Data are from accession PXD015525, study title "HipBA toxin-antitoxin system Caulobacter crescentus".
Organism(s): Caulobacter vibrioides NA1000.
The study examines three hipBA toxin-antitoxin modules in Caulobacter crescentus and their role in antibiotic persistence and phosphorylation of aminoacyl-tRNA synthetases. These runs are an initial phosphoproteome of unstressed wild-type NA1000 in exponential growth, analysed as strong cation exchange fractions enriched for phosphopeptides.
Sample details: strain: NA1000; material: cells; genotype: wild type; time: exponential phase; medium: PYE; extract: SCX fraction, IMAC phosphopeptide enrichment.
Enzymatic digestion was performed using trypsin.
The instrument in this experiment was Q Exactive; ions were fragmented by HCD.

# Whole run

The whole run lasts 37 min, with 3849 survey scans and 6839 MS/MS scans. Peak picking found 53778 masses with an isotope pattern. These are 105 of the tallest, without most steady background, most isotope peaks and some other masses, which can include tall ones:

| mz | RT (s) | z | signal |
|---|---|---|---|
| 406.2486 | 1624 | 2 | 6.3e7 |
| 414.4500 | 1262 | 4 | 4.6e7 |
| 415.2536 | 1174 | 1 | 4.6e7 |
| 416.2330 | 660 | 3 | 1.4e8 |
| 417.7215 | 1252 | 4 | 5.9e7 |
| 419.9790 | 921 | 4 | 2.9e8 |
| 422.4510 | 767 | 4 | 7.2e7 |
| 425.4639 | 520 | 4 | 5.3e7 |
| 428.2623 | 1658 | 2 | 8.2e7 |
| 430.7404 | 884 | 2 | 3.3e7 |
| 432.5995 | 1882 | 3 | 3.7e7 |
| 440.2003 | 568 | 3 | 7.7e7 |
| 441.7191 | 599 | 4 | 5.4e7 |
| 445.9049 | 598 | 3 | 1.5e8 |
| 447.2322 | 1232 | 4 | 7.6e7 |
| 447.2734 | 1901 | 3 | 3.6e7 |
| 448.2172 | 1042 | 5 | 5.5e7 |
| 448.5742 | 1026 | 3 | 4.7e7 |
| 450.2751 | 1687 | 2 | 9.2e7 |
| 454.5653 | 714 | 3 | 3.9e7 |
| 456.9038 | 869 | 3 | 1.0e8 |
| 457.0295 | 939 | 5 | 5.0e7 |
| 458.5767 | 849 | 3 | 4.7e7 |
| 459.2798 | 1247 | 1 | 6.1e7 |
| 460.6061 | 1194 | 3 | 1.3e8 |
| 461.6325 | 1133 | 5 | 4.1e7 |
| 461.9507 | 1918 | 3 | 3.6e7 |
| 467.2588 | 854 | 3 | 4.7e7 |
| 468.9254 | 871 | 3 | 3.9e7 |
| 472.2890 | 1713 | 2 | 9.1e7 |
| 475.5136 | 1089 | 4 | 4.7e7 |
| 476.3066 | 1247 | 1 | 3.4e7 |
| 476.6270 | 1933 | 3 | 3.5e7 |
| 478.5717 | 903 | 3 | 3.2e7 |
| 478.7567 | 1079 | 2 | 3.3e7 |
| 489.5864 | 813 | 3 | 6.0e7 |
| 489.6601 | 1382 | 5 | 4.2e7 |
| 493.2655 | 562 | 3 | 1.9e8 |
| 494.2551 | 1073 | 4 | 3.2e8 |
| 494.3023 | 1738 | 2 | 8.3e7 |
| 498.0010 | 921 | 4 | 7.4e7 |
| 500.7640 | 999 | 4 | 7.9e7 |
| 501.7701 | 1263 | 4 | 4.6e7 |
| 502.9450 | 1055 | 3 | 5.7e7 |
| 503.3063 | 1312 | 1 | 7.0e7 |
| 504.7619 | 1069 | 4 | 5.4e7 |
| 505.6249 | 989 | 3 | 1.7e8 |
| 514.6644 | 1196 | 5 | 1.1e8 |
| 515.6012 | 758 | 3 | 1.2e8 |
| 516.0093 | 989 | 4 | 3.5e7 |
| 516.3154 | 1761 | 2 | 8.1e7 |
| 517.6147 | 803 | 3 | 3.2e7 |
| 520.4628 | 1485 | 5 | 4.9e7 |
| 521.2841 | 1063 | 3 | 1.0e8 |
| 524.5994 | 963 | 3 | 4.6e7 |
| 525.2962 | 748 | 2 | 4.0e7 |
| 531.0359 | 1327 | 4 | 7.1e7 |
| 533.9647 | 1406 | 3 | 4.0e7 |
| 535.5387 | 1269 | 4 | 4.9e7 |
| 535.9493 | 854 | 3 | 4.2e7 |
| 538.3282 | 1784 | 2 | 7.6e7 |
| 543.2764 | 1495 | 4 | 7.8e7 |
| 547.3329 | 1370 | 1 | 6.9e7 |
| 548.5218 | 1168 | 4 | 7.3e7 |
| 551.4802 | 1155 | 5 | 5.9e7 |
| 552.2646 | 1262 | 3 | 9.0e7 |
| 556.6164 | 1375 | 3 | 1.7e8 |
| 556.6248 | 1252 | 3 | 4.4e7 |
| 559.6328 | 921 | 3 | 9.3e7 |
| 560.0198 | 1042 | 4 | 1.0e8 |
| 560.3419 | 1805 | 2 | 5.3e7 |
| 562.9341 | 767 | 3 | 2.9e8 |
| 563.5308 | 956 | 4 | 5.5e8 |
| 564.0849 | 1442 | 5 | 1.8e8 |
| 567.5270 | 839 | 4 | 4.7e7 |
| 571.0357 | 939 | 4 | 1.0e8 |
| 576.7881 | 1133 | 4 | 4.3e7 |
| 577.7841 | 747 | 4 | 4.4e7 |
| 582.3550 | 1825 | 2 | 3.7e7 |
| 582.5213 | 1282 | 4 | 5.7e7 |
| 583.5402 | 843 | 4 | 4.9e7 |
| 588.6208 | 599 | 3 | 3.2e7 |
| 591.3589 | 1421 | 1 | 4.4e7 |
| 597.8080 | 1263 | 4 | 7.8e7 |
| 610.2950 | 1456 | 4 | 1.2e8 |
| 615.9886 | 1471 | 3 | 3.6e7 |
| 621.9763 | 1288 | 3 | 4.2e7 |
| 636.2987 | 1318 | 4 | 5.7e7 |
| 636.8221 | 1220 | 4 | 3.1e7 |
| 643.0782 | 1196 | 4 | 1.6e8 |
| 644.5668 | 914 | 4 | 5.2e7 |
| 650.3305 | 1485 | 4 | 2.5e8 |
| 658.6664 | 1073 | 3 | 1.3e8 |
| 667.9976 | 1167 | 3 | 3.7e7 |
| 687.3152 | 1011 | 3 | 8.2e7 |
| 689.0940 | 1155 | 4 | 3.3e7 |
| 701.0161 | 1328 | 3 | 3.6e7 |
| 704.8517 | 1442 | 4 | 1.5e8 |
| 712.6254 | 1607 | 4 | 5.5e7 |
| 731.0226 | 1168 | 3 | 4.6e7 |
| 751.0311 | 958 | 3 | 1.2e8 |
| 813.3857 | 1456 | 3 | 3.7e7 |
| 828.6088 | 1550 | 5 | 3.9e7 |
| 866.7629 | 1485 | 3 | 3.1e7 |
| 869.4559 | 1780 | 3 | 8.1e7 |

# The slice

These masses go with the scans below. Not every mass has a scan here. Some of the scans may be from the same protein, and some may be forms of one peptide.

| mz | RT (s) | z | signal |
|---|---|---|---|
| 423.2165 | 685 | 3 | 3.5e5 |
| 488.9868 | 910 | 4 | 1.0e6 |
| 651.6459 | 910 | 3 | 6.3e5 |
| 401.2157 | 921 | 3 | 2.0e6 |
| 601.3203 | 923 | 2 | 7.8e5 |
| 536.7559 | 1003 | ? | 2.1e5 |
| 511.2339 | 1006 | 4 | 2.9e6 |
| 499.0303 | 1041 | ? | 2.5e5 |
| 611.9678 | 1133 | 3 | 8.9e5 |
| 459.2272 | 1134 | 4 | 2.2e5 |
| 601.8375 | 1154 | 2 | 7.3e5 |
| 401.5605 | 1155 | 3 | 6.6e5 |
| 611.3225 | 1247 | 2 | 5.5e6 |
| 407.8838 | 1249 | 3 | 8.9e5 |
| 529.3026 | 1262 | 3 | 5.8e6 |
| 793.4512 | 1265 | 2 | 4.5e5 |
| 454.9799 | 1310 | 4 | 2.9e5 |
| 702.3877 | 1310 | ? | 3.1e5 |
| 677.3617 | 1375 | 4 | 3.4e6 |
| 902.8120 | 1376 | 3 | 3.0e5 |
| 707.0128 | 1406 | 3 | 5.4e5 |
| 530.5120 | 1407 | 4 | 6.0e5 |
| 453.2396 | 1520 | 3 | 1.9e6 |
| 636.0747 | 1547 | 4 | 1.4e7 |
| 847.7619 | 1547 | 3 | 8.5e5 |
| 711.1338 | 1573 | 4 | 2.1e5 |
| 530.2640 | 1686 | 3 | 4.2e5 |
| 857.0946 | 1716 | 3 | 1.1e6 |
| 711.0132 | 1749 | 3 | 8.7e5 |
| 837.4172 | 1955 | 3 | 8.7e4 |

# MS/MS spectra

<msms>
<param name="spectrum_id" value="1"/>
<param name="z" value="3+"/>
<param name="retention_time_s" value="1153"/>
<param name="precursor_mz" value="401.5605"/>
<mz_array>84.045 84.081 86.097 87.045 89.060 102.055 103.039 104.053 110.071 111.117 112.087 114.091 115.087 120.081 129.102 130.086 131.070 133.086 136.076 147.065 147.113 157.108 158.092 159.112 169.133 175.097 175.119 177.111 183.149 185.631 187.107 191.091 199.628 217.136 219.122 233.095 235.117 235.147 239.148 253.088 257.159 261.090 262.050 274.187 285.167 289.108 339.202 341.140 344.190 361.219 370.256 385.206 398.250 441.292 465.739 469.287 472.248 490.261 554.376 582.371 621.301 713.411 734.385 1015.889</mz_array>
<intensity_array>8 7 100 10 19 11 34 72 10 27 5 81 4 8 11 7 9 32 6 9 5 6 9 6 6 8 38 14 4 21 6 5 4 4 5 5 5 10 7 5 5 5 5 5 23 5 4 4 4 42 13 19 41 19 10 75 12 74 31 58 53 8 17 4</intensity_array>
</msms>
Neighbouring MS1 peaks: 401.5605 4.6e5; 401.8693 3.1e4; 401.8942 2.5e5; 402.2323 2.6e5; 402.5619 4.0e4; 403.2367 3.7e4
Assigned peaks:
y1	175.119
y2	274.187
y3	361.219
y4	490.261
y5	621.301
y6	734.385
b2	285.167
b3	398.250
b3 2+	199.628
b4	469.287
b4 2+	235.147
b5	582.371
b6	713.411
y1-H2O	157.108
y1-NH3	158.092
y2-NH3	257.159
y3-NH3	344.190
y4-H2O	472.248
a3	370.256
a4	441.292
a5	554.376
int SV-CO	159.112
int SV	187.107
int ME-CO	233.095
int ME	261.090
E-H2O immonium	84.045
L/I immonium	86.097
E immonium	102.055
M immonium	104.053
R-NH3 immonium	112.087
Best candidate: RQIALMESVR
Conf.: very strong, 99%
Alternative assignments: none found
Source protein: Conserved hypothetical cytosolic protein (CCNA_01139, A0A0H3C6K4)

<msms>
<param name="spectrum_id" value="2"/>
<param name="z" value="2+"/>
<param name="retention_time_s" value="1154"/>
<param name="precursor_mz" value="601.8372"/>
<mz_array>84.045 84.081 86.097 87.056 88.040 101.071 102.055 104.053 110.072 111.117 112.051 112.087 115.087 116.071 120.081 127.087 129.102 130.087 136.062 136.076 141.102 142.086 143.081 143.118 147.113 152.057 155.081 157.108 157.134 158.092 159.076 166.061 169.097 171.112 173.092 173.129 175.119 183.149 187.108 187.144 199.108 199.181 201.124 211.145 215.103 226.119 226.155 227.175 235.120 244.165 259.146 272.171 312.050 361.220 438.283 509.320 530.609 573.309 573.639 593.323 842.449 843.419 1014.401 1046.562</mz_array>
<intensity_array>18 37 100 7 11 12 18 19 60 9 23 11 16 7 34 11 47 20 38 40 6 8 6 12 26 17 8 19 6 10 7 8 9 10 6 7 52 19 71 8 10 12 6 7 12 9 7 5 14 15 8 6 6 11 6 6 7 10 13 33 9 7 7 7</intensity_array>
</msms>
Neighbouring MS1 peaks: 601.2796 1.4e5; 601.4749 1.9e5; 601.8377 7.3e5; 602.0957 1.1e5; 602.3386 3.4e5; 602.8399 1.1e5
Assigned peaks:
y1	175.119
y3	361.220
y9	1046.562
b7	842.449
y1-H2O	157.108
y1-NH3	158.092
prec-NH3 2+	593.323
E-H2O immonium	84.045
L/I immonium	86.097
Q immonium	101.071
E immonium	102.055
M immonium	104.053
R-NH3 immonium	112.087
Best candidate: RQIALMESVR
Conf.: strong, 90%
Alternative assignments: none found
Source protein: Conserved hypothetical cytosolic protein (CCNA_01139, A0A0H3C6K4)

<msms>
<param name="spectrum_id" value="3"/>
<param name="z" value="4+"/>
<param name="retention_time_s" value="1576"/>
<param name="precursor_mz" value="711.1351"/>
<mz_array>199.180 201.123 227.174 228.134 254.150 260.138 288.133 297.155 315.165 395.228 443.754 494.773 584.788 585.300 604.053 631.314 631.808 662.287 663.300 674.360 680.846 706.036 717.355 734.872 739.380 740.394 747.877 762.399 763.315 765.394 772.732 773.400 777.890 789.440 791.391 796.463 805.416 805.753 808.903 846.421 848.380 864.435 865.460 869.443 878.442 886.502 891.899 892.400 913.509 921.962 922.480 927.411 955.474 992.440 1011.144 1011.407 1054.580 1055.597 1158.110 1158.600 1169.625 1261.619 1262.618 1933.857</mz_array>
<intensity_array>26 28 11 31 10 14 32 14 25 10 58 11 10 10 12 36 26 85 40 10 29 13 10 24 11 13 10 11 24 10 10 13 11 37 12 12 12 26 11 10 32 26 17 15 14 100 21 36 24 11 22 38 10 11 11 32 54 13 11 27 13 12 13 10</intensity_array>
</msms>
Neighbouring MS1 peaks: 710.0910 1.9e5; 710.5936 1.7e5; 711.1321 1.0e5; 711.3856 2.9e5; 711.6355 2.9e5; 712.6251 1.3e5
Assigned peaks:
y7	789.440
y7 2+	395.228
y8	886.502
y8 2+	443.754
y10	1054.580
y11	1169.625
y14 2+	747.877
y17 2+	922.480
y22 2+	1158.110
y23 3+	805.416
b2	201.123
y14-NH3 2+	739.380
y16-NH3 2+	864.435
b3-H2O	254.150
int AGV	228.134
int SAGV	315.165
y23 3+ isotope	805.753
Best candidate: LSAGVVGALETVHITSHDPAPPPVSYVK
Conf.: strong, 90%
Alternative assignments: none found
Source protein: Myo-inositol 2-dehydrogenase IdhA (idhA, A0A0H3C7V9)

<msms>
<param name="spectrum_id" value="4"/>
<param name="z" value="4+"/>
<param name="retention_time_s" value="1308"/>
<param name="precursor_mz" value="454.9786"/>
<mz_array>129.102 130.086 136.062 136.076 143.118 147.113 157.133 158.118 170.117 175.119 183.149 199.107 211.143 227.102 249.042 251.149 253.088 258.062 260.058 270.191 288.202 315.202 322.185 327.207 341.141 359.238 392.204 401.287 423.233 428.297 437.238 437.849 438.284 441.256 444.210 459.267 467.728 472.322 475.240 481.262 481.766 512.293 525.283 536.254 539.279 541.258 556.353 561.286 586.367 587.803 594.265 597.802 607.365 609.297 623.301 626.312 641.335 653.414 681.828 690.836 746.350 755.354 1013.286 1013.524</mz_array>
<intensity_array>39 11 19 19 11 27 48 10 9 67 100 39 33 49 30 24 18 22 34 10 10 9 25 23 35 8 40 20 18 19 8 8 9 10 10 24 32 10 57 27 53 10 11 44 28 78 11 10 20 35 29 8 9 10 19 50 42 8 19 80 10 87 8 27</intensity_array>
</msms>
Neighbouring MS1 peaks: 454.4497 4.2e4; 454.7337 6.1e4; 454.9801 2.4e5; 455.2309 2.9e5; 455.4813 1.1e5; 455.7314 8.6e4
Assigned peaks:
y1	175.119
y3	475.240
y7 2+	467.728
y8 2+	541.258
y9 2+	597.802
y10 2+	626.312
y11 2+	690.836
y12 2+	755.354
y13 3+	536.254
b2	211.143
b4	437.238
b6	623.301
y11-H2O 2+	681.828
y12-H2O 2+	746.350
a2	183.149
int PE-CO	199.107
int PE	227.102
Y immonium	136.076
Best candidate: PLPEEGLFTRSDHYR
Conf.: very strong, 99%
Alternative assignments: none found
Source protein: Aminopeptidase (CCNA_02933, A0A0H3CBT6)

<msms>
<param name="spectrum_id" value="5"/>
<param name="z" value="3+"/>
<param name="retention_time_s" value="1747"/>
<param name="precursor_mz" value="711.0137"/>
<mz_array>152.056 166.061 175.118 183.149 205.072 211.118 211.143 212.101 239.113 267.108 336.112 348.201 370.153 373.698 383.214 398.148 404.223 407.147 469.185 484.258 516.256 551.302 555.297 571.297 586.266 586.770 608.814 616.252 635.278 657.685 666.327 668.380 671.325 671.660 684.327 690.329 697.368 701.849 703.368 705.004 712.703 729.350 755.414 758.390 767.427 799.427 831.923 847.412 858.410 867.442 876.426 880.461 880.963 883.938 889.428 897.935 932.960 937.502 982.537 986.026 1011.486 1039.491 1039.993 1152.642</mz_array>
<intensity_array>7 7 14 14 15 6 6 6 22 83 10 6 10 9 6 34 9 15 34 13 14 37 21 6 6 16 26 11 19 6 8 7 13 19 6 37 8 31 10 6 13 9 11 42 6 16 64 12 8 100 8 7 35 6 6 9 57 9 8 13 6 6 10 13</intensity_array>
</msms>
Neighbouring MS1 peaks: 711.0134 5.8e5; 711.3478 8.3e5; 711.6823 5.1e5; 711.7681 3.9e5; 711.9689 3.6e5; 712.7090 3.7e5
Assigned peaks:
y1	175.118
y4	404.223
y7 2+	373.698
y10 2+	551.302
y11 2+	608.814
y12 2+	666.327
y13 2+	701.849
y14 2+	758.390
y15 2+	831.923
y16 2+	867.442
y17 2+	932.960
b2	267.108
b3	398.148
b4	469.185
b5	616.252
y8-NH3	858.410
a2	239.113
a3	370.153
prec-H2O 3+	705.004
Best candidate: (+27.99)-THMAFLADDLLEGREAGTR
Conf.: moderate, 75%
Alternative assignments: T(+27.99)HMAFLADDLLEGREAGTR (very weak, 5%); something else (very weak, 20%)
Same sequence; the site is what is uncertain.
Source protein: Aminopeptidase (CCNA_02933, A0A0H3CBT6)

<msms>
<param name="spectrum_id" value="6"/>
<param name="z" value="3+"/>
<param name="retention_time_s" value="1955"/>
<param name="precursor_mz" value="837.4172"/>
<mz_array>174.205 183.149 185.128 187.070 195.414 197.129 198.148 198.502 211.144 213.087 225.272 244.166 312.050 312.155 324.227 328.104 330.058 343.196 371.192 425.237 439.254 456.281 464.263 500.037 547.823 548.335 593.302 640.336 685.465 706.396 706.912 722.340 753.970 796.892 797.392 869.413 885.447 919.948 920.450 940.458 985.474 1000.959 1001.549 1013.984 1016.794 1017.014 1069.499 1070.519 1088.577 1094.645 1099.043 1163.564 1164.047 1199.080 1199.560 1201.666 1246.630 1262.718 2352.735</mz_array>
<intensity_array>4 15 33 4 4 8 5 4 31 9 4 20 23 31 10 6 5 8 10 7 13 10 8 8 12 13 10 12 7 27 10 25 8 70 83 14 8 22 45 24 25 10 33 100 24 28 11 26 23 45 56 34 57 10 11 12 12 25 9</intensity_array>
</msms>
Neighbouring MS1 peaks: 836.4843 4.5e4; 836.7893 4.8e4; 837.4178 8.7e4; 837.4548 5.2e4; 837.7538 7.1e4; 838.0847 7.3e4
Assigned peaks:
y4	464.263
y5	593.302
y6	722.340
y7	869.413
y8	940.458
y9	1069.499
y17 2+	919.948
y18 2+	985.474
y19 2+	1013.984
y20 2+	1070.519
y21 2+	1099.043
y22 2+	1163.564
y23 2+	1199.080
b2	185.128
b4	371.192
a4	343.196
y17 2+ isotope	920.450
Best candidate: LAEGLGMAAERVATAEAFEEAFAR
Conf.: very strong, 99%
Alternative assignments: none found
Source protein: Acetolactate synthase (CCNA_00397, A0A0H3C5S6)

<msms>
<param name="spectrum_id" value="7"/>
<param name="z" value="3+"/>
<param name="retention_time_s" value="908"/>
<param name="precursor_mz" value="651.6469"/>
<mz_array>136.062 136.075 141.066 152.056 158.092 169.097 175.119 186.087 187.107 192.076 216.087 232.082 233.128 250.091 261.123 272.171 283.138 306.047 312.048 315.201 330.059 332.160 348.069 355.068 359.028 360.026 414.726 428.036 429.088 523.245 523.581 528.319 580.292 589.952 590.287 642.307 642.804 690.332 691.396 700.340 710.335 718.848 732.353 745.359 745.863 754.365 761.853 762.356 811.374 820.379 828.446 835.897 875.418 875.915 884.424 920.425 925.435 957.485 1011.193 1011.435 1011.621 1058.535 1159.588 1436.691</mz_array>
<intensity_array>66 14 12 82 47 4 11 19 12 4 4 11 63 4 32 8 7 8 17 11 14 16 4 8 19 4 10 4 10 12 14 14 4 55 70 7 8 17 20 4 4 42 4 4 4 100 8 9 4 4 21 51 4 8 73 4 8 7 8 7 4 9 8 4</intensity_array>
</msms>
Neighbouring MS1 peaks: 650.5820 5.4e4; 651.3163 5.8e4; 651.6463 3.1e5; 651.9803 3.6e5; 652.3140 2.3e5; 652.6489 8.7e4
Assigned peaks:
y3	315.201
y5	528.319
y7	828.446
y7 2+	414.726
y8	957.485
y9	1058.535
y10	1159.588
y10 2+	580.292
y12 2+	690.332
y13	1436.691
y13 2+	718.848
y14 2+	754.365
y15 2+	835.897
y16 2+	884.424
y16 3+	589.952
b2	186.087
b3	283.138
y13-NH3 2+	710.335
y14-H2O 2+	745.359
y16-H2O 2+	875.418
y16-NH3 2+	875.915
a2	158.092
int AP	169.097
int PY-CO	233.128
int PY	261.123
int APY	332.160
Y immonium	136.075
y16 3+ isotope	590.287
y14-H2O 2+ isotope	745.863
Best candidate: NAPYAGGYTTEHYGRPAK
Conf.: very strong, 99%
Alternative assignments: none found
Source protein: N-formylglutamate deformylase (CCNA_00780, A0A0H3C4L3)

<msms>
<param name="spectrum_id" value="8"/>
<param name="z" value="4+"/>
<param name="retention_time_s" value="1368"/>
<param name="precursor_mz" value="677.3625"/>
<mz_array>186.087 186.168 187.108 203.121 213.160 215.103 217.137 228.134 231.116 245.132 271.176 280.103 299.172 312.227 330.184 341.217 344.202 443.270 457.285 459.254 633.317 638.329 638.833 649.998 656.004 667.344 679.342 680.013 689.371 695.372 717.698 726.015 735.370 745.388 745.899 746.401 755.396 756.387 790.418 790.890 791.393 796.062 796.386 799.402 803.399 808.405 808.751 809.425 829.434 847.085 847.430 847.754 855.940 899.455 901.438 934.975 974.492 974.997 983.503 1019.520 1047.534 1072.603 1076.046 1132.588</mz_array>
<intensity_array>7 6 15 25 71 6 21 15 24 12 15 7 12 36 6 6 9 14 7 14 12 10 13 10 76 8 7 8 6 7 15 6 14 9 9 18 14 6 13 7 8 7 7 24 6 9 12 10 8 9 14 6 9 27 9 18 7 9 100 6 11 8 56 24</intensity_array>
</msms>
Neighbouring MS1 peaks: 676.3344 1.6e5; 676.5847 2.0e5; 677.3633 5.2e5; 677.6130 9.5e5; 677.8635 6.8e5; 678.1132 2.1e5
Assigned peaks:
y4	459.254
y6	633.317
y7	746.401
y13 2+	735.370
y14 2+	799.402
y15 2+	855.940
y16 2+	899.455
y17 2+	934.975
y18 2+	983.503
y18 3+	656.004
y20 2+	1047.534
y21 2+	1076.046
y21 3+	717.698
y22 2+	1132.588
y22 3+	755.396
b2	213.160
b3	312.227
b4	443.270
y14-NH3 2+	790.890
y15-NH3 2+	847.430
y18-H2O 2+	974.492
y18-NH3 2+	974.997
int GGA	186.087
int VM-CO	203.121
int ML-CO	217.137
int LGG	228.134
int VM	231.116
int ML	245.132
int LGGA	299.172
int VVM	330.184
int VML	344.202
y14-NH3 2+ isotope	791.393
Best candidate: IVVMLGGAPASIQTEERAHLSSPNTK
Conf.: very strong, 99%
Alternative assignments: none found
Source protein: Aminopeptidase (CCNA_02933, A0A0H3CBT6)

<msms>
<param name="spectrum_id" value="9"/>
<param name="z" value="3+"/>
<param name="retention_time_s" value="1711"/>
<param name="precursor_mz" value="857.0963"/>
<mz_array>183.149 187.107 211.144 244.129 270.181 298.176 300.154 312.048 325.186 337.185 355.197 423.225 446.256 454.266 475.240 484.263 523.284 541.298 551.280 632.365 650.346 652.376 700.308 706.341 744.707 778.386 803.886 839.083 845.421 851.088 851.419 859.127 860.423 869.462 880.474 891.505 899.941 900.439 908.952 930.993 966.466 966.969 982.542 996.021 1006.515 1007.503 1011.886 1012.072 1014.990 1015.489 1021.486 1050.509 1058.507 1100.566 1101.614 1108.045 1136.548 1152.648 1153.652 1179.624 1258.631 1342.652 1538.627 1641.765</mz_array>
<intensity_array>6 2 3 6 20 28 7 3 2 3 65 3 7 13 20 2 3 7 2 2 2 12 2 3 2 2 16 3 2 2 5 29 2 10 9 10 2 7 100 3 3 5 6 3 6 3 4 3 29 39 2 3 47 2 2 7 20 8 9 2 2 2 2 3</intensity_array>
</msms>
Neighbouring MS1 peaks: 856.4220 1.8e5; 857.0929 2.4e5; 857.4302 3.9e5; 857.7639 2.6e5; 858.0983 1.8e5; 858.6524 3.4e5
Assigned peaks:
y3	475.240
y13 2+	803.886
y14 2+	860.423
y15 2+	908.952
y16 2+	966.466
y17 2+	1014.990
y18 2+	1058.507
y19 2+	1108.045
y20 2+	1136.548
b3	298.176
b4	355.197
b5	454.266
b6	541.298
y15-H2O 2+	899.941
y15-NH3 2+	900.439
b4-H2O	337.185
b6-H2O	523.284
a3	270.181
prec-H2O 3+	851.088
prec-NH3 3+	851.419
int PL-CO	183.149
int VS	187.107
int PL	211.144
int GVS	244.129
int EGL	300.154
int PDPL	423.225
y16 2+ isotope	966.969
y17 2+ isotope	1015.489
Best candidate: (+27.99)-VGIGVSPDPLPEEGLFTRSDHYR
Conf.: weak, 40%
Alternative assignments: something else (weak, 60%)
Source protein: Aminopeptidase (CCNA_02933, A0A0H3CBT6), if the peptide is right

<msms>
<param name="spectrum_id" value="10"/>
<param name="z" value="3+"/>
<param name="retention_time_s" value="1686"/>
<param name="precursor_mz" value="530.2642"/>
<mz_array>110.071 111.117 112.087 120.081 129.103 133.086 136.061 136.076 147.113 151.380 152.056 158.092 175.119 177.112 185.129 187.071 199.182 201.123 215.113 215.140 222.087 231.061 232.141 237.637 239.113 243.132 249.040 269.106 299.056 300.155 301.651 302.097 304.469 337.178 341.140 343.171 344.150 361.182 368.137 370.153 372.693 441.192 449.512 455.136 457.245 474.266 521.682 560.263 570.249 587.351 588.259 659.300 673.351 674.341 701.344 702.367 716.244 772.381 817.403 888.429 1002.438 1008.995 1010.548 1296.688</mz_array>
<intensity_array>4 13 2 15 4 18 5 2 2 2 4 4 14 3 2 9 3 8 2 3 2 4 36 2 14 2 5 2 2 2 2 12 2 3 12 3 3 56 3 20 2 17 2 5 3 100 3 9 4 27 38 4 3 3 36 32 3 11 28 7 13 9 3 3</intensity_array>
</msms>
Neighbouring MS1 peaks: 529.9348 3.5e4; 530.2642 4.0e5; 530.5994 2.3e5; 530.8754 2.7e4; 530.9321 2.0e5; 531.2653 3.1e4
Assigned peaks:
y1	175.119
y2	232.141
y3	361.182
y4	474.266
y4 2+	237.637
y5	587.351
y7	817.403
b2	239.113
b3	370.153
b4	441.192
b5	588.259
b6	701.344
b7	772.381
b9	1002.438
y1-NH3	158.092
y2-NH3	215.113
y3-H2O	343.171
y4-NH3	457.245
b5-H2O	570.249
a5	560.263
a6	673.351
int LA	185.129
int AD	187.071
int LE-CO	215.140
int DD	231.061
int LE	243.132
int HM	269.106
int LAD	300.155
int ADD	302.097
H immonium	110.071
R-NH3 immonium	112.087
F immonium	120.081
Best candidate: THMAFLADDLLEGR
Conf.: very strong, 99%
Alternative assignments: none found
Source protein: Aminopeptidase (CCNA_02933, A0A0H3CBT6)

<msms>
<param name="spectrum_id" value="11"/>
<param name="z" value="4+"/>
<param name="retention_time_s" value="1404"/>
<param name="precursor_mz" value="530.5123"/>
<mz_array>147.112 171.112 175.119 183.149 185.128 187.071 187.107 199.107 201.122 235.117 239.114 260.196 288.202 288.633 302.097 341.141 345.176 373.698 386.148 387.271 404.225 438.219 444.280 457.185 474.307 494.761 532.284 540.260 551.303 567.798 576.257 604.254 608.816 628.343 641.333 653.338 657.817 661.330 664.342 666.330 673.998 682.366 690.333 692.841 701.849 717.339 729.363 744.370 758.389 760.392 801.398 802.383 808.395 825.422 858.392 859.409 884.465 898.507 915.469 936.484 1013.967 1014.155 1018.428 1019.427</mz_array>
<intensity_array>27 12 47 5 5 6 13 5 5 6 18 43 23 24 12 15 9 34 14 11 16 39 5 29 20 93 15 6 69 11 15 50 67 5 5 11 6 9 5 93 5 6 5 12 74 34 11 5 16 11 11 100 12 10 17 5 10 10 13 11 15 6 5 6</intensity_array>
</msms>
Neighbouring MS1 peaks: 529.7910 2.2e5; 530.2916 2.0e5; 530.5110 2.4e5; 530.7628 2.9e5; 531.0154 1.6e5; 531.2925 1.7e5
Assigned peaks:
y1	175.119
y4	404.225
y7 2+	373.698
y8 2+	438.219
y9 2+	494.761
y10 2+	551.303
y11 2+	608.816
y12 2+	666.330
y13 2+	701.849
y14 2+	758.389
b2	239.114
b3	386.148
b4	457.185
b5	604.254
b6	717.339
b9	1018.428
y7-NH3	729.363
y12-NH3 2+	657.817
y13-H2O 2+	692.841
b6-CH4SO	653.338
a5	576.257
int LA	185.128
int AD	187.071
int ADD	302.097
b9 isotope	1019.427
Best candidate: THM(+15.99)AFLADDLLEGREAGTR
Conf.: very strong, 99%
Alternative assignments: none found
Source protein: Aminopeptidase (CCNA_02933, A0A0H3CBT6)

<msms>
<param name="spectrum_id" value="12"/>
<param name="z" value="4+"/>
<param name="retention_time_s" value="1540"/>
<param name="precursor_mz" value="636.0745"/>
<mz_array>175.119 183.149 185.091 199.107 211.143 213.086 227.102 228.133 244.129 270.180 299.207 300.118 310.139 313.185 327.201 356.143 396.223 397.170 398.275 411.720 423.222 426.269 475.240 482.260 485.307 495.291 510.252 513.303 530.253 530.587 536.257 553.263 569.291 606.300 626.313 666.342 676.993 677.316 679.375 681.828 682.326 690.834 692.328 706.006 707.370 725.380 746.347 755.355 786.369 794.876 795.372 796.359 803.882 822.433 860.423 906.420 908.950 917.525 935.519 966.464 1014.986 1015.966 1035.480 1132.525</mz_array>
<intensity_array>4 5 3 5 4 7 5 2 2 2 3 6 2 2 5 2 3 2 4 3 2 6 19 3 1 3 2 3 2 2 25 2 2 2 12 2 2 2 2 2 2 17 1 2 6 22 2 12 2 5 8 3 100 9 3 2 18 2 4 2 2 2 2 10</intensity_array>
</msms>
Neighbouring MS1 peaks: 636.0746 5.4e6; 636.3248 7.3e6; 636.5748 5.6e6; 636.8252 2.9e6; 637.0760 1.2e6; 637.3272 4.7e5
Against scan 4, the neutral mass is about 724.38 Da heavier. The peaks in common include that scan's y1, y3, y10 2+, y11 2+, y12 2+ and y13 3+. Shifted by that mass: that scan's b2 to 935.519 (b10 here).
Assigned peaks:
y1	175.119
y3	475.240
y10 2+	626.313
y11 2+	690.834
y12 2+	755.355
y13 2+	803.882
y13 3+	536.257
y14 2+	860.423
y15 2+	908.950
y15 3+	606.300
y16 2+	966.464
y17 2+	1014.986
y17 3+	676.993
y18 3+	706.006
b3	270.180
b4	327.201
b5	426.269
b6	513.303
b8	725.380
b9	822.433
b10	935.519
y11-H2O 2+	681.828
y11-NH3 2+	682.326
y12-H2O 2+	746.347
y13-H2O 2+	794.876
y13-NH3 2+	795.372
b6-H2O	495.291
b8-H2O	707.370
a4	299.207
a5	398.275
a6	485.307
int PL-CO	183.149
int SP	185.091
int PE-CO	199.107
int PL	211.143
int PD	213.086
int PE	227.102
int GIG	228.133
int GVS	244.129
int SPD	300.118
int PDP	310.139
int PEE	356.143
int SPDP	397.170
int PDPL	423.222
Best candidate: VGIGVSPDPLPEEGLFTRSDHYR
Conf.: very strong, 99%
Alternative assignments: none found
Source protein: Aminopeptidase (CCNA_02933, A0A0H3CBT6)

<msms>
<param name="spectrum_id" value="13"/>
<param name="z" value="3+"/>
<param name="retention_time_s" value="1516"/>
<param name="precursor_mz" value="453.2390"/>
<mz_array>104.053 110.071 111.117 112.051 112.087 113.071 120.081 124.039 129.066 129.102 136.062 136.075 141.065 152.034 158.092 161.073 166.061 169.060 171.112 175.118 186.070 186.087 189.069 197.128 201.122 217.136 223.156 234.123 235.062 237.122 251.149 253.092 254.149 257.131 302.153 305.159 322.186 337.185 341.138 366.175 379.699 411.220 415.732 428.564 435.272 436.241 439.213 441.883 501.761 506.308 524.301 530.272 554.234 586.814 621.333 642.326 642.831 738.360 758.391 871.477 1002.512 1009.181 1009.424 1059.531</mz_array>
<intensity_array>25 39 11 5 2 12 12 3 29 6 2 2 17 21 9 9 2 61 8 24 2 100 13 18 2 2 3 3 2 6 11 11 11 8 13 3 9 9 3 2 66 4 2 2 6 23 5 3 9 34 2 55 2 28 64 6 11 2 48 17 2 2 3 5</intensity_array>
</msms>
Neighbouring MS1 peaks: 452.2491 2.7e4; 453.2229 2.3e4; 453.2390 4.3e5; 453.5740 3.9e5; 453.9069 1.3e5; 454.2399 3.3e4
Assigned peaks:
y1	175.118
y2	322.186
y3	435.272
y4	506.308
y5	621.333
y6	758.391
y6 2+	379.699
y7	871.477
y7 2+	436.241
y8	1002.512
y8 2+	501.761
y9	1059.531
y9 2+	530.272
y10 2+	586.814
b2	186.087
y2-NH3	305.159
y11-NH3 2+	642.326
b2-NH3	169.060
a2	158.092
int GM-CO	161.073
int IG	171.112
int GM	189.069
int LH-CO	223.156
int LH	251.149
int HD	253.092
int IGM	302.153
int LHD	366.175
int GMLH	439.213
M immonium	104.053
H immonium	110.071
R-NH3 immonium	112.087
F immonium	120.081
Best candidate: GQIGMLHDALFR
Conf.: very strong, 99%
Alternative assignments: none found
Source protein: Conserved hypothetical cytosolic protein (CCNA_01139, A0A0H3C6K4)

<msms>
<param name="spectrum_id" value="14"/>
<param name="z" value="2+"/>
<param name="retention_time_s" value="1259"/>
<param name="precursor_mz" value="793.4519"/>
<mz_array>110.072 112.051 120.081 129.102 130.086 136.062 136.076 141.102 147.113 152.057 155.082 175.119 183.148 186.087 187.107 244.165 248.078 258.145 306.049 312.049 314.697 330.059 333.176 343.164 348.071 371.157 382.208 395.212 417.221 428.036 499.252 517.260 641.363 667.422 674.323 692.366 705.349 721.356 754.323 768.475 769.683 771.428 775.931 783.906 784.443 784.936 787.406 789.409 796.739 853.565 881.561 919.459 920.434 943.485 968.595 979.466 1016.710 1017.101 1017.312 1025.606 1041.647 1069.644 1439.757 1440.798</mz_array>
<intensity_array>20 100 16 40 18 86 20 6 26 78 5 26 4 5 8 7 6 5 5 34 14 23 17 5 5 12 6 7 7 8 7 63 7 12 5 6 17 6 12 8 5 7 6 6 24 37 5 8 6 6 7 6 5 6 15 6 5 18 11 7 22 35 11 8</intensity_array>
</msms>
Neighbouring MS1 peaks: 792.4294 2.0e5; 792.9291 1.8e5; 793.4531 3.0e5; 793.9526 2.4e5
Assigned peaks:
y1	147.113
y3	333.176
y5	517.260
y7	705.349
y9	919.459
b7	667.422
b8	768.475
b9	881.561
b10	968.595
b11	1069.644
b15	1439.757
y1-H2O	129.102
y1-NH3	130.086
y2-H2O	258.145
y5-H2O	499.252
a9	853.565
a11	1041.647
prec-H2O 2+	784.443
prec-NH3 2+	784.936
int PSGE	371.157
Best candidate: RGAIGVITLSTPSGEK
Conf.: strong, 90%
Alternative assignments: none found
Source protein: Aminopeptidase (CCNA_02933, A0A0H3CBT6)

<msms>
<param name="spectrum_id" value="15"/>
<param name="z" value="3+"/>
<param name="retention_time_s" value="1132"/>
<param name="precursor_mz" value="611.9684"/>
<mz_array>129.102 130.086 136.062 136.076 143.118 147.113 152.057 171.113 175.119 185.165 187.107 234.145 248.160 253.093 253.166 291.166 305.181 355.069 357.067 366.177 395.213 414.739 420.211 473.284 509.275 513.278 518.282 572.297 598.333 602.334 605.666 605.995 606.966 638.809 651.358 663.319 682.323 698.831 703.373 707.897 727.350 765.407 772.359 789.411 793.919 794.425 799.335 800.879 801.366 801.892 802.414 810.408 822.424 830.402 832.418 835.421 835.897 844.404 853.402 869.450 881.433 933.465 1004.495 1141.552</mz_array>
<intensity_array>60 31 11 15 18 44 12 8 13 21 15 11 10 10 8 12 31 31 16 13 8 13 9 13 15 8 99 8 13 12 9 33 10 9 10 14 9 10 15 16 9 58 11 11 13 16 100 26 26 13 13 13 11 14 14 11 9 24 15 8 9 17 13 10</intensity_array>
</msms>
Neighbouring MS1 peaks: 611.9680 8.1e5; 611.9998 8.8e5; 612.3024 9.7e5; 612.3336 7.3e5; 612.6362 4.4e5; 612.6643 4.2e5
Assigned peaks:
y1	147.113
y2	234.145
y3	291.166
y5	509.275
y9 2+	518.282
b7	799.335
b11 2+	663.319
b12 2+	698.831
b13 2+	772.359
b14 2+	800.879
b15 2+	844.404
y1-H2O	129.102
y1-NH3	130.086
int DQRI	513.278
Y immonium	136.076
Best candidate: RSGYGYDQRIEAFGSK
Conf.: strong, 90%
Alternative assignments: none found
Source protein: Myo-inositol 2-dehydrogenase IdhA (idhA, A0A0H3C7V9)
Probable co-eluting peptide: VIDHLLHATETEAVQR, 3+, precursor 611.33. Ions: y1 175.119, y4 473.284, y6 703.373, y7 832.418, y8 933.465, y9 1004.495, y10 1141.552

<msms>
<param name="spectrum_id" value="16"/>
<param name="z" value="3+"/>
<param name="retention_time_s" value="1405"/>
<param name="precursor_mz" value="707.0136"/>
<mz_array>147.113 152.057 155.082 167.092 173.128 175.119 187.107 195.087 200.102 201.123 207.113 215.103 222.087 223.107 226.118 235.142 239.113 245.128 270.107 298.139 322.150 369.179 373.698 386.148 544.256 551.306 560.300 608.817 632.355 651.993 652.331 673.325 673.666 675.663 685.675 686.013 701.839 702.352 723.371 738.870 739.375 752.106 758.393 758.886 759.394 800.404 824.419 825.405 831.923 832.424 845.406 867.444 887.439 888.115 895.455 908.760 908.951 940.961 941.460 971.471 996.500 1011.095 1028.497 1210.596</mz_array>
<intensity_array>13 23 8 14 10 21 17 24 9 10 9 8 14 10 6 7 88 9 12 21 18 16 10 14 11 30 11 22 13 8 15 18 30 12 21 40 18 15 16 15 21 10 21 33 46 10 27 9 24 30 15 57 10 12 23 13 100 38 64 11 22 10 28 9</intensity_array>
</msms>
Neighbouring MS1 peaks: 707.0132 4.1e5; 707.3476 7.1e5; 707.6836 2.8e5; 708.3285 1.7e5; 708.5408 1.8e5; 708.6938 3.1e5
Same neutral mass as scan 11, in a different charge state and at about the same time. Shared peaks include that scan's b2, b3, y1, y7 2+, y10 2+, y11 2+ and y14 2+.
Assigned peaks:
y1	175.119
y7 2+	373.698
y10 2+	551.306
y11 2+	608.817
y14 2+	758.393
y15 2+	831.923
y16 2+	867.444
y17 2+	940.961
y18 3+	673.325
b2	239.113
b3	386.148
b3-CH4SO	322.150
prec-CH4SO 3+	685.675
prec-CH4SO 3+ isotope	686.013
y15 2+ isotope	832.424
y17 2+ isotope	941.460
Best candidate: THM(+15.99)AFLADDLLEGREAGTR
Conf.: very strong, 99%
Alternative assignments: none found
Source protein: Aminopeptidase (CCNA_02933, A0A0H3CBT6)

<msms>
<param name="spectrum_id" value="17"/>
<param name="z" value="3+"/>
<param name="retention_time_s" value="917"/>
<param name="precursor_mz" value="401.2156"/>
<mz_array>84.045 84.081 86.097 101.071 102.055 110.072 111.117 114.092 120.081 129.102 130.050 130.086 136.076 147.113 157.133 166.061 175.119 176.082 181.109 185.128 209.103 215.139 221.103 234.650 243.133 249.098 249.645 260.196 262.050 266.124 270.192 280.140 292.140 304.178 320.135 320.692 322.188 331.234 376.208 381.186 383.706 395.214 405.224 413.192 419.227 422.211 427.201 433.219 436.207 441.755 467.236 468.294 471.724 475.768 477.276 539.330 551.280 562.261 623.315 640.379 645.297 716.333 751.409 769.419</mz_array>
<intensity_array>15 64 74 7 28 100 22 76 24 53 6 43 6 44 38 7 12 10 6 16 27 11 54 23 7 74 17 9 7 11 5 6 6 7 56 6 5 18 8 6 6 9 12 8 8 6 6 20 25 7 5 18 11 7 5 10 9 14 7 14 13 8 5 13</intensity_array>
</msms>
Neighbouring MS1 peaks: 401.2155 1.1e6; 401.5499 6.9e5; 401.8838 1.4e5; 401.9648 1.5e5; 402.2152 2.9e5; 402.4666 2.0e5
Assigned peaks:
y1	147.113
y2	260.196
y3	331.234
y4	468.294
y4 2+	234.650
y5	539.330
y6	640.379
y6 2+	320.692
y7	769.419
y8 2+	441.755
y9 2+	477.276
b2	249.098
b3	320.135
b4	433.219
b5	562.261
b8 2+	436.207
b9 2+	471.724
y1-H2O	129.102
y1-NH3	130.086
y7-H2O	751.409
y7-H2O 2+	376.208
b6-H2O	645.297
b7-H2O	716.333
b8-H2O 2+	427.201
a1	84.045
a2	221.103
a3	292.140
a4	405.224
prec-H2O 3+	395.214
int AL-CO	157.133
int HA-CO	181.109
int AL	185.128
int HA	209.103
int LE-CO	215.139
int LE	243.133
int AHA	280.140
int HAL	322.188
int TAHA	381.186
K-NH3 immonium	84.081
L/I immonium	86.097
Q immonium	101.071
E immonium	102.055
H immonium	110.072
Best candidate: (-17.03)-QHALETAHALK
Conf.: very strong, 99%
Alternative assignments: none found
Source protein: 2-dehydro-3-deoxyphosphooctonate aldolase (kdsA, B8H5A9)

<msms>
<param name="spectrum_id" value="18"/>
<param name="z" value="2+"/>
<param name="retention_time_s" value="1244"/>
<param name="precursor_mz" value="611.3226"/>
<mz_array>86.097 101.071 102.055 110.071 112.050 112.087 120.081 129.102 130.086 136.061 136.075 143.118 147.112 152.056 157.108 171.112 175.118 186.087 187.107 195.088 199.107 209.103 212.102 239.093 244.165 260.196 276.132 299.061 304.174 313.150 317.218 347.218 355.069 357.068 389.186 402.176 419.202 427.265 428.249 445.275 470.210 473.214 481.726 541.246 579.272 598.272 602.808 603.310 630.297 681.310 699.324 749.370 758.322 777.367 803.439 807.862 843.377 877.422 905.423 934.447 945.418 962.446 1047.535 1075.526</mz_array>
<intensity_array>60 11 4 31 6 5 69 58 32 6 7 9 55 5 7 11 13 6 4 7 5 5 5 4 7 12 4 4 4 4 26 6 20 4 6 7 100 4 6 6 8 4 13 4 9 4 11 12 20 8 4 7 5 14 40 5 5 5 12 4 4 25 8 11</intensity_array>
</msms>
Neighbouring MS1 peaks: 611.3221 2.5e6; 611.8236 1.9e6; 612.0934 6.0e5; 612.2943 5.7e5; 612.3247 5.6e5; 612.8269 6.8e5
Assigned peaks:
y1	147.112
y2	260.196
y3	317.218
y4	445.275
y7	803.439
b2	304.174
b3	419.202
b5	630.297
b6	777.367
b6 2+	389.186
b7	905.423
b8	962.446
b8 2+	481.726
b9	1075.526
y1-H2O	129.102
y1-NH3	130.086
y4-H2O	427.265
y4-NH3	428.249
b3-NH3	402.176
b8-NH3	945.418
b8-NH3 2+	473.214
a6	749.370
a8	934.447
a9	1047.535
prec-NH3 2+	602.808
int GL-CO	143.118
int GL	171.112
int QG	186.087
int PN	212.102
int FQ	276.132
L/I immonium	86.097
Q immonium	101.071
R-NH3 immonium	112.087
F immonium	120.081
prec-NH3 2+ isotope	603.310
Best candidate: RFDPNFQGLK
Conf.: very strong, 99%
Alternative assignments: none found
Source protein: Myo-inositol 2-dehydrogenase IdhA (idhA, A0A0H3C7V9)

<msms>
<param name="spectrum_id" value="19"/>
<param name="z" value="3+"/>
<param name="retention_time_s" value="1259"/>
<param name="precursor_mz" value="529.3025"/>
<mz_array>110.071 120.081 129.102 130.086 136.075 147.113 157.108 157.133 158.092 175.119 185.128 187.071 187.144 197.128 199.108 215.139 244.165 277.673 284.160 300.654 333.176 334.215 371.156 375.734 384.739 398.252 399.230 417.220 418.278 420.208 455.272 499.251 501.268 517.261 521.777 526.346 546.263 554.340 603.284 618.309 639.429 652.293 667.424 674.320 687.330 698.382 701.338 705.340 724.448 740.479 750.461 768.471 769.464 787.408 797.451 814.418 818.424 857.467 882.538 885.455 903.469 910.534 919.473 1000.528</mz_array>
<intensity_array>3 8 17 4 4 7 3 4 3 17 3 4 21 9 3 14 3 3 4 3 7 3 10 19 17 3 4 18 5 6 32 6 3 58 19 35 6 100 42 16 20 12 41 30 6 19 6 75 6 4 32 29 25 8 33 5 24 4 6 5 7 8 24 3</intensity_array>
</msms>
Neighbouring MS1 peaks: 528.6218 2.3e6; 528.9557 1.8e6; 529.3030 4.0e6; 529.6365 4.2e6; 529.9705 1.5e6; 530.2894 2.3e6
The same neutral mass as scan 14, at another charge and at about the same time. Shared peaks include that scan's b7, b8, y1, y3, y5, y7 and y9.
Assigned peaks:
y1	147.113
y3	333.176
y4	420.208
y5	517.261
y6	618.309
y7	705.340
y8	818.424
y9	919.473
b4	398.252
b5	455.272
b6	554.340
b6 2+	277.673
b7	667.424
b7 2+	334.215
b8	768.471
b8 2+	384.739
y1-H2O	129.102
y1-NH3	130.086
y5-H2O	499.251
y6-H2O 2+	300.654
y7-H2O	687.330
b8-H2O	750.461
b8-H2O 2+	375.734
a6	526.346
a7	639.429
a8	740.479
int AI-CO	157.133
int AI	185.128
int GE	187.071
int IT-CO	187.144
int IT-H2O	197.128
int TP	199.108
int IT	215.139
int PSGE	371.156
Best candidate: RGAIGVITLSTPSGEK
Conf.: very strong, 99%
Alternative assignments: none found
Source protein: Aminopeptidase (CCNA_02933, A0A0H3CBT6)

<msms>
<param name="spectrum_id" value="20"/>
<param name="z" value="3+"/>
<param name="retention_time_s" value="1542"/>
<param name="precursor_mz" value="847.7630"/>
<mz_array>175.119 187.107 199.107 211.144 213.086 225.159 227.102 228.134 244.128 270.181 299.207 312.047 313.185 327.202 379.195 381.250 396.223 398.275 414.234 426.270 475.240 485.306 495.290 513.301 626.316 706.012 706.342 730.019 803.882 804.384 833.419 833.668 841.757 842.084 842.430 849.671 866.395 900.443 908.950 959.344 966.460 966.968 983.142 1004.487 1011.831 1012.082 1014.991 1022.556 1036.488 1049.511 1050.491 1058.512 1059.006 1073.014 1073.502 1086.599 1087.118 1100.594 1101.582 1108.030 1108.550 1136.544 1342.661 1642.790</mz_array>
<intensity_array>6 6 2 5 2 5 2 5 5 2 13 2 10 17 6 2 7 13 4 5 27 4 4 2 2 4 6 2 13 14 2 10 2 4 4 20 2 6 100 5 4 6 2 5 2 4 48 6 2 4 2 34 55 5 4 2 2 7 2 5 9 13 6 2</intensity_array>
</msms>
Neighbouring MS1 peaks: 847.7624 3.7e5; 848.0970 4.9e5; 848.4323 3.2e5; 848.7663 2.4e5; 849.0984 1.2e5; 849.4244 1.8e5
The same neutral mass as scan 12, in a different charge state and at about the same time. Shared peaks include scan 12's b6, y1, y3, y10 2+, y13 2+, y15 2+, y16 2+ and y17 2+.
Assigned peaks:
y1	175.119
y3	475.240
y10 2+	626.316
y13 2+	803.882
y15 2+	908.950
y16 2+	966.460
y17 2+	1014.991
y18 2+	1058.512
y19 2+	1108.030
y20 2+	1136.544
b3	270.181
b4	327.202
b5	426.270
b6	513.301
y15-NH3 2+	900.443
b6-H2O	495.290
a4	299.207
a5	398.275
a6	485.306
prec-H2O 3+	841.757
prec-NH3 3+	842.084
int VS	187.107
int PE-CO	199.107
int PL	211.144
int PD	213.086
int PE	227.102
int GIG	228.134
int GVS	244.128
y13 2+ isotope	804.384
y16 2+ isotope	966.968
y18 2+ isotope	1059.006
Best candidate: VGIGVSPDPLPEEGLFTRSDHYR
Conf.: strong, 90%
Alternative assignments: none found
Source protein: Aminopeptidase (CCNA_02933, A0A0H3CBT6)

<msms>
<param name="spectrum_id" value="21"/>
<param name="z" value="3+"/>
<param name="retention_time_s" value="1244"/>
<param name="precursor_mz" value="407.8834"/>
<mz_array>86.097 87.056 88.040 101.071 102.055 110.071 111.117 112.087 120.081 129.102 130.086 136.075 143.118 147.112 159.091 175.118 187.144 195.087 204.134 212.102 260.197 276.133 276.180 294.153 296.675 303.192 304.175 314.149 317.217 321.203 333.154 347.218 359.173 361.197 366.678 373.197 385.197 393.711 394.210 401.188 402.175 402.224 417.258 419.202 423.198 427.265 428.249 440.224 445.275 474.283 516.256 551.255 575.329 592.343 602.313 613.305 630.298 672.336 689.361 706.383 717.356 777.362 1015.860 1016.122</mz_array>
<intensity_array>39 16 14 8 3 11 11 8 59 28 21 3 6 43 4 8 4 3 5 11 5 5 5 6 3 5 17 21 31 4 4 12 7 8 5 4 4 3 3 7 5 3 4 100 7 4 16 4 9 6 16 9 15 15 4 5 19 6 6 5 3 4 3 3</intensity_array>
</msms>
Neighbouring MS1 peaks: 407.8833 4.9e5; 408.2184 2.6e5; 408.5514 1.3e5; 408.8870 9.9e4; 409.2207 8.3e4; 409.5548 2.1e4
Same neutral mass as scan 18, in a different charge state and at about the same time. Recurring here: that scan's b2, b3, b5, b6, y1, y2, y3 and y4.
Assigned peaks:
y1	147.112
y2	260.197
y3	317.217
y4	445.275
y5	592.343
y5 2+	296.675
y6	706.383
y7 2+	402.224
b2	304.175
b3	419.202
b4	516.256
b5	630.298
b6	777.362
y1-H2O	129.102
y1-NH3	130.086
y4-H2O	427.265
y4-NH3	428.249
y6-NH3	689.361
y7-NH3 2+	393.711
b3-H2O	401.188
b3-NH3	402.175
a2	276.180
int PN	212.102
int FQ	276.133
int FQG	333.154
int PNF	359.173
L/I immonium	86.097
N immonium	87.056
D immonium	88.040
Q immonium	101.071
R-NH3 immonium	112.087
F immonium	120.081
y7-NH3 2+ isotope	394.210
Best candidate: RFDPNFQGLK
Conf.: very strong, 99%
Alternative assignments: none found
Source protein: Myo-inositol 2-dehydrogenase IdhA (idhA, A0A0H3C7V9)

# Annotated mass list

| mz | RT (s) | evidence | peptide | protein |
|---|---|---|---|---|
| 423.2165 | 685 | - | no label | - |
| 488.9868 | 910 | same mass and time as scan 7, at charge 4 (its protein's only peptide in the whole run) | NAPYAGGYTTEHYGRPAK | N-formylglutamate deformylase (A0A0H3C4L3) (rests on one peptide) |
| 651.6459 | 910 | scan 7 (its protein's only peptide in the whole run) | NAPYAGGYTTEHYGRPAK | N-formylglutamate deformylase (A0A0H3C4L3) (rests on one peptide) |
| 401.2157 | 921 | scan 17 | (-17.03)-QHALETAHALK | kdsA |
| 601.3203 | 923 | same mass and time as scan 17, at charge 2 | (-17.03)-QHALETAHALK | kdsA |
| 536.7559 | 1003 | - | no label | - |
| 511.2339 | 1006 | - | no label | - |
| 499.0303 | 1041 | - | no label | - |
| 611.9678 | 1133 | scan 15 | RSGYGYDQRIEAFGSK | idhA |
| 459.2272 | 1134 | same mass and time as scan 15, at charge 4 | RSGYGYDQRIEAFGSK | idhA |
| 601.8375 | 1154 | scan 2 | RQIALMESVR | Conserved hypothetical cytosolic protein (A0A0H3C6K4) |
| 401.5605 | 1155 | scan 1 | RQIALMESVR | Conserved hypothetical cytosolic protein (A0A0H3C6K4) |
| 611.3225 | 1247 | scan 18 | RFDPNFQGLK | idhA |
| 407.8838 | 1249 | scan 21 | RFDPNFQGLK | idhA |
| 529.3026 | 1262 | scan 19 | RGAIGVITLSTPSGEK | Aminopeptidase (A0A0H3CBT6) |
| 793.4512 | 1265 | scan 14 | RGAIGVITLSTPSGEK | Aminopeptidase (A0A0H3CBT6) |
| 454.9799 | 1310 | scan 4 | PLPEEGLFTRSDHYR | Aminopeptidase (A0A0H3CBT6) |
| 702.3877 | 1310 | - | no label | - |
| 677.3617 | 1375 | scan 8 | IVVMLGGAPASIQTEERAHLSSPNTK | Aminopeptidase (A0A0H3CBT6) |
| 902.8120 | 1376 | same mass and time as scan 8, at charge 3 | IVVMLGGAPASIQTEERAHLSSPNTK | Aminopeptidase (A0A0H3CBT6) |
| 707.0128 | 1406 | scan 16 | THM(+15.99)AFLADDLLEGREAGTR | Aminopeptidase (A0A0H3CBT6) |
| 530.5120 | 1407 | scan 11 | THM(+15.99)AFLADDLLEGREAGTR | Aminopeptidase (A0A0H3CBT6) |
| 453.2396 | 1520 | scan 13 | GQIGMLHDALFR | Conserved hypothetical cytosolic protein (A0A0H3C6K4) |
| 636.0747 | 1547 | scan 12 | VGIGVSPDPLPEEGLFTRSDHYR | Aminopeptidase (A0A0H3CBT6) |
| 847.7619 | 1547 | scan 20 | VGIGVSPDPLPEEGLFTRSDHYR | Aminopeptidase (A0A0H3CBT6) |
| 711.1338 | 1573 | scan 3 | LSAGVVGALETVHITSHDPAPPPVSYVK | idhA |
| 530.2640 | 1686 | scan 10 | THMAFLADDLLEGR | Aminopeptidase (A0A0H3CBT6) |
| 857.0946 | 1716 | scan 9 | (+27.99)-VGIGVSPDPLPEEGLFTRSDHYR (only a guess) | Aminopeptidase (A0A0H3CBT6), if the peptide is right |
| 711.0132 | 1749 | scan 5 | (+27.99)-THMAFLADDLLEGREAGTR (site uncertain) | Aminopeptidase (A0A0H3CBT6) |
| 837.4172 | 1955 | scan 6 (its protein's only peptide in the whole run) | LAEGLGMAAERVATAEAFEEAFAR | Acetolactate synthase (A0A0H3C5S6) (rests on one peptide) |

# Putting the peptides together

- Scans 1, 2 and 13: 2 peptides of Conserved hypothetical cytosolic protein (CCNA_01139, A0A0H3C6K4). These scans cover residues 257-266 and 487-498 of its 607 residues.
- Scans 3, 15, 18 and 21: 3 peptides of Myo-inositol 2-dehydrogenase IdhA (idhA, A0A0H3C7V9). These scans cover residues 122-131, 134-161 and 229-244 of its 328 residues.
- Scans 4, 5, 8, 10, 11, 12, 14, 16, 19 and 20: 6 peptides of Aminopeptidase (CCNA_02933, A0A0H3CBT6). These scans cover residues 58-76, 181-206, 213-228 and 459-481 of its 571 residues. Scan 9 may belong here too.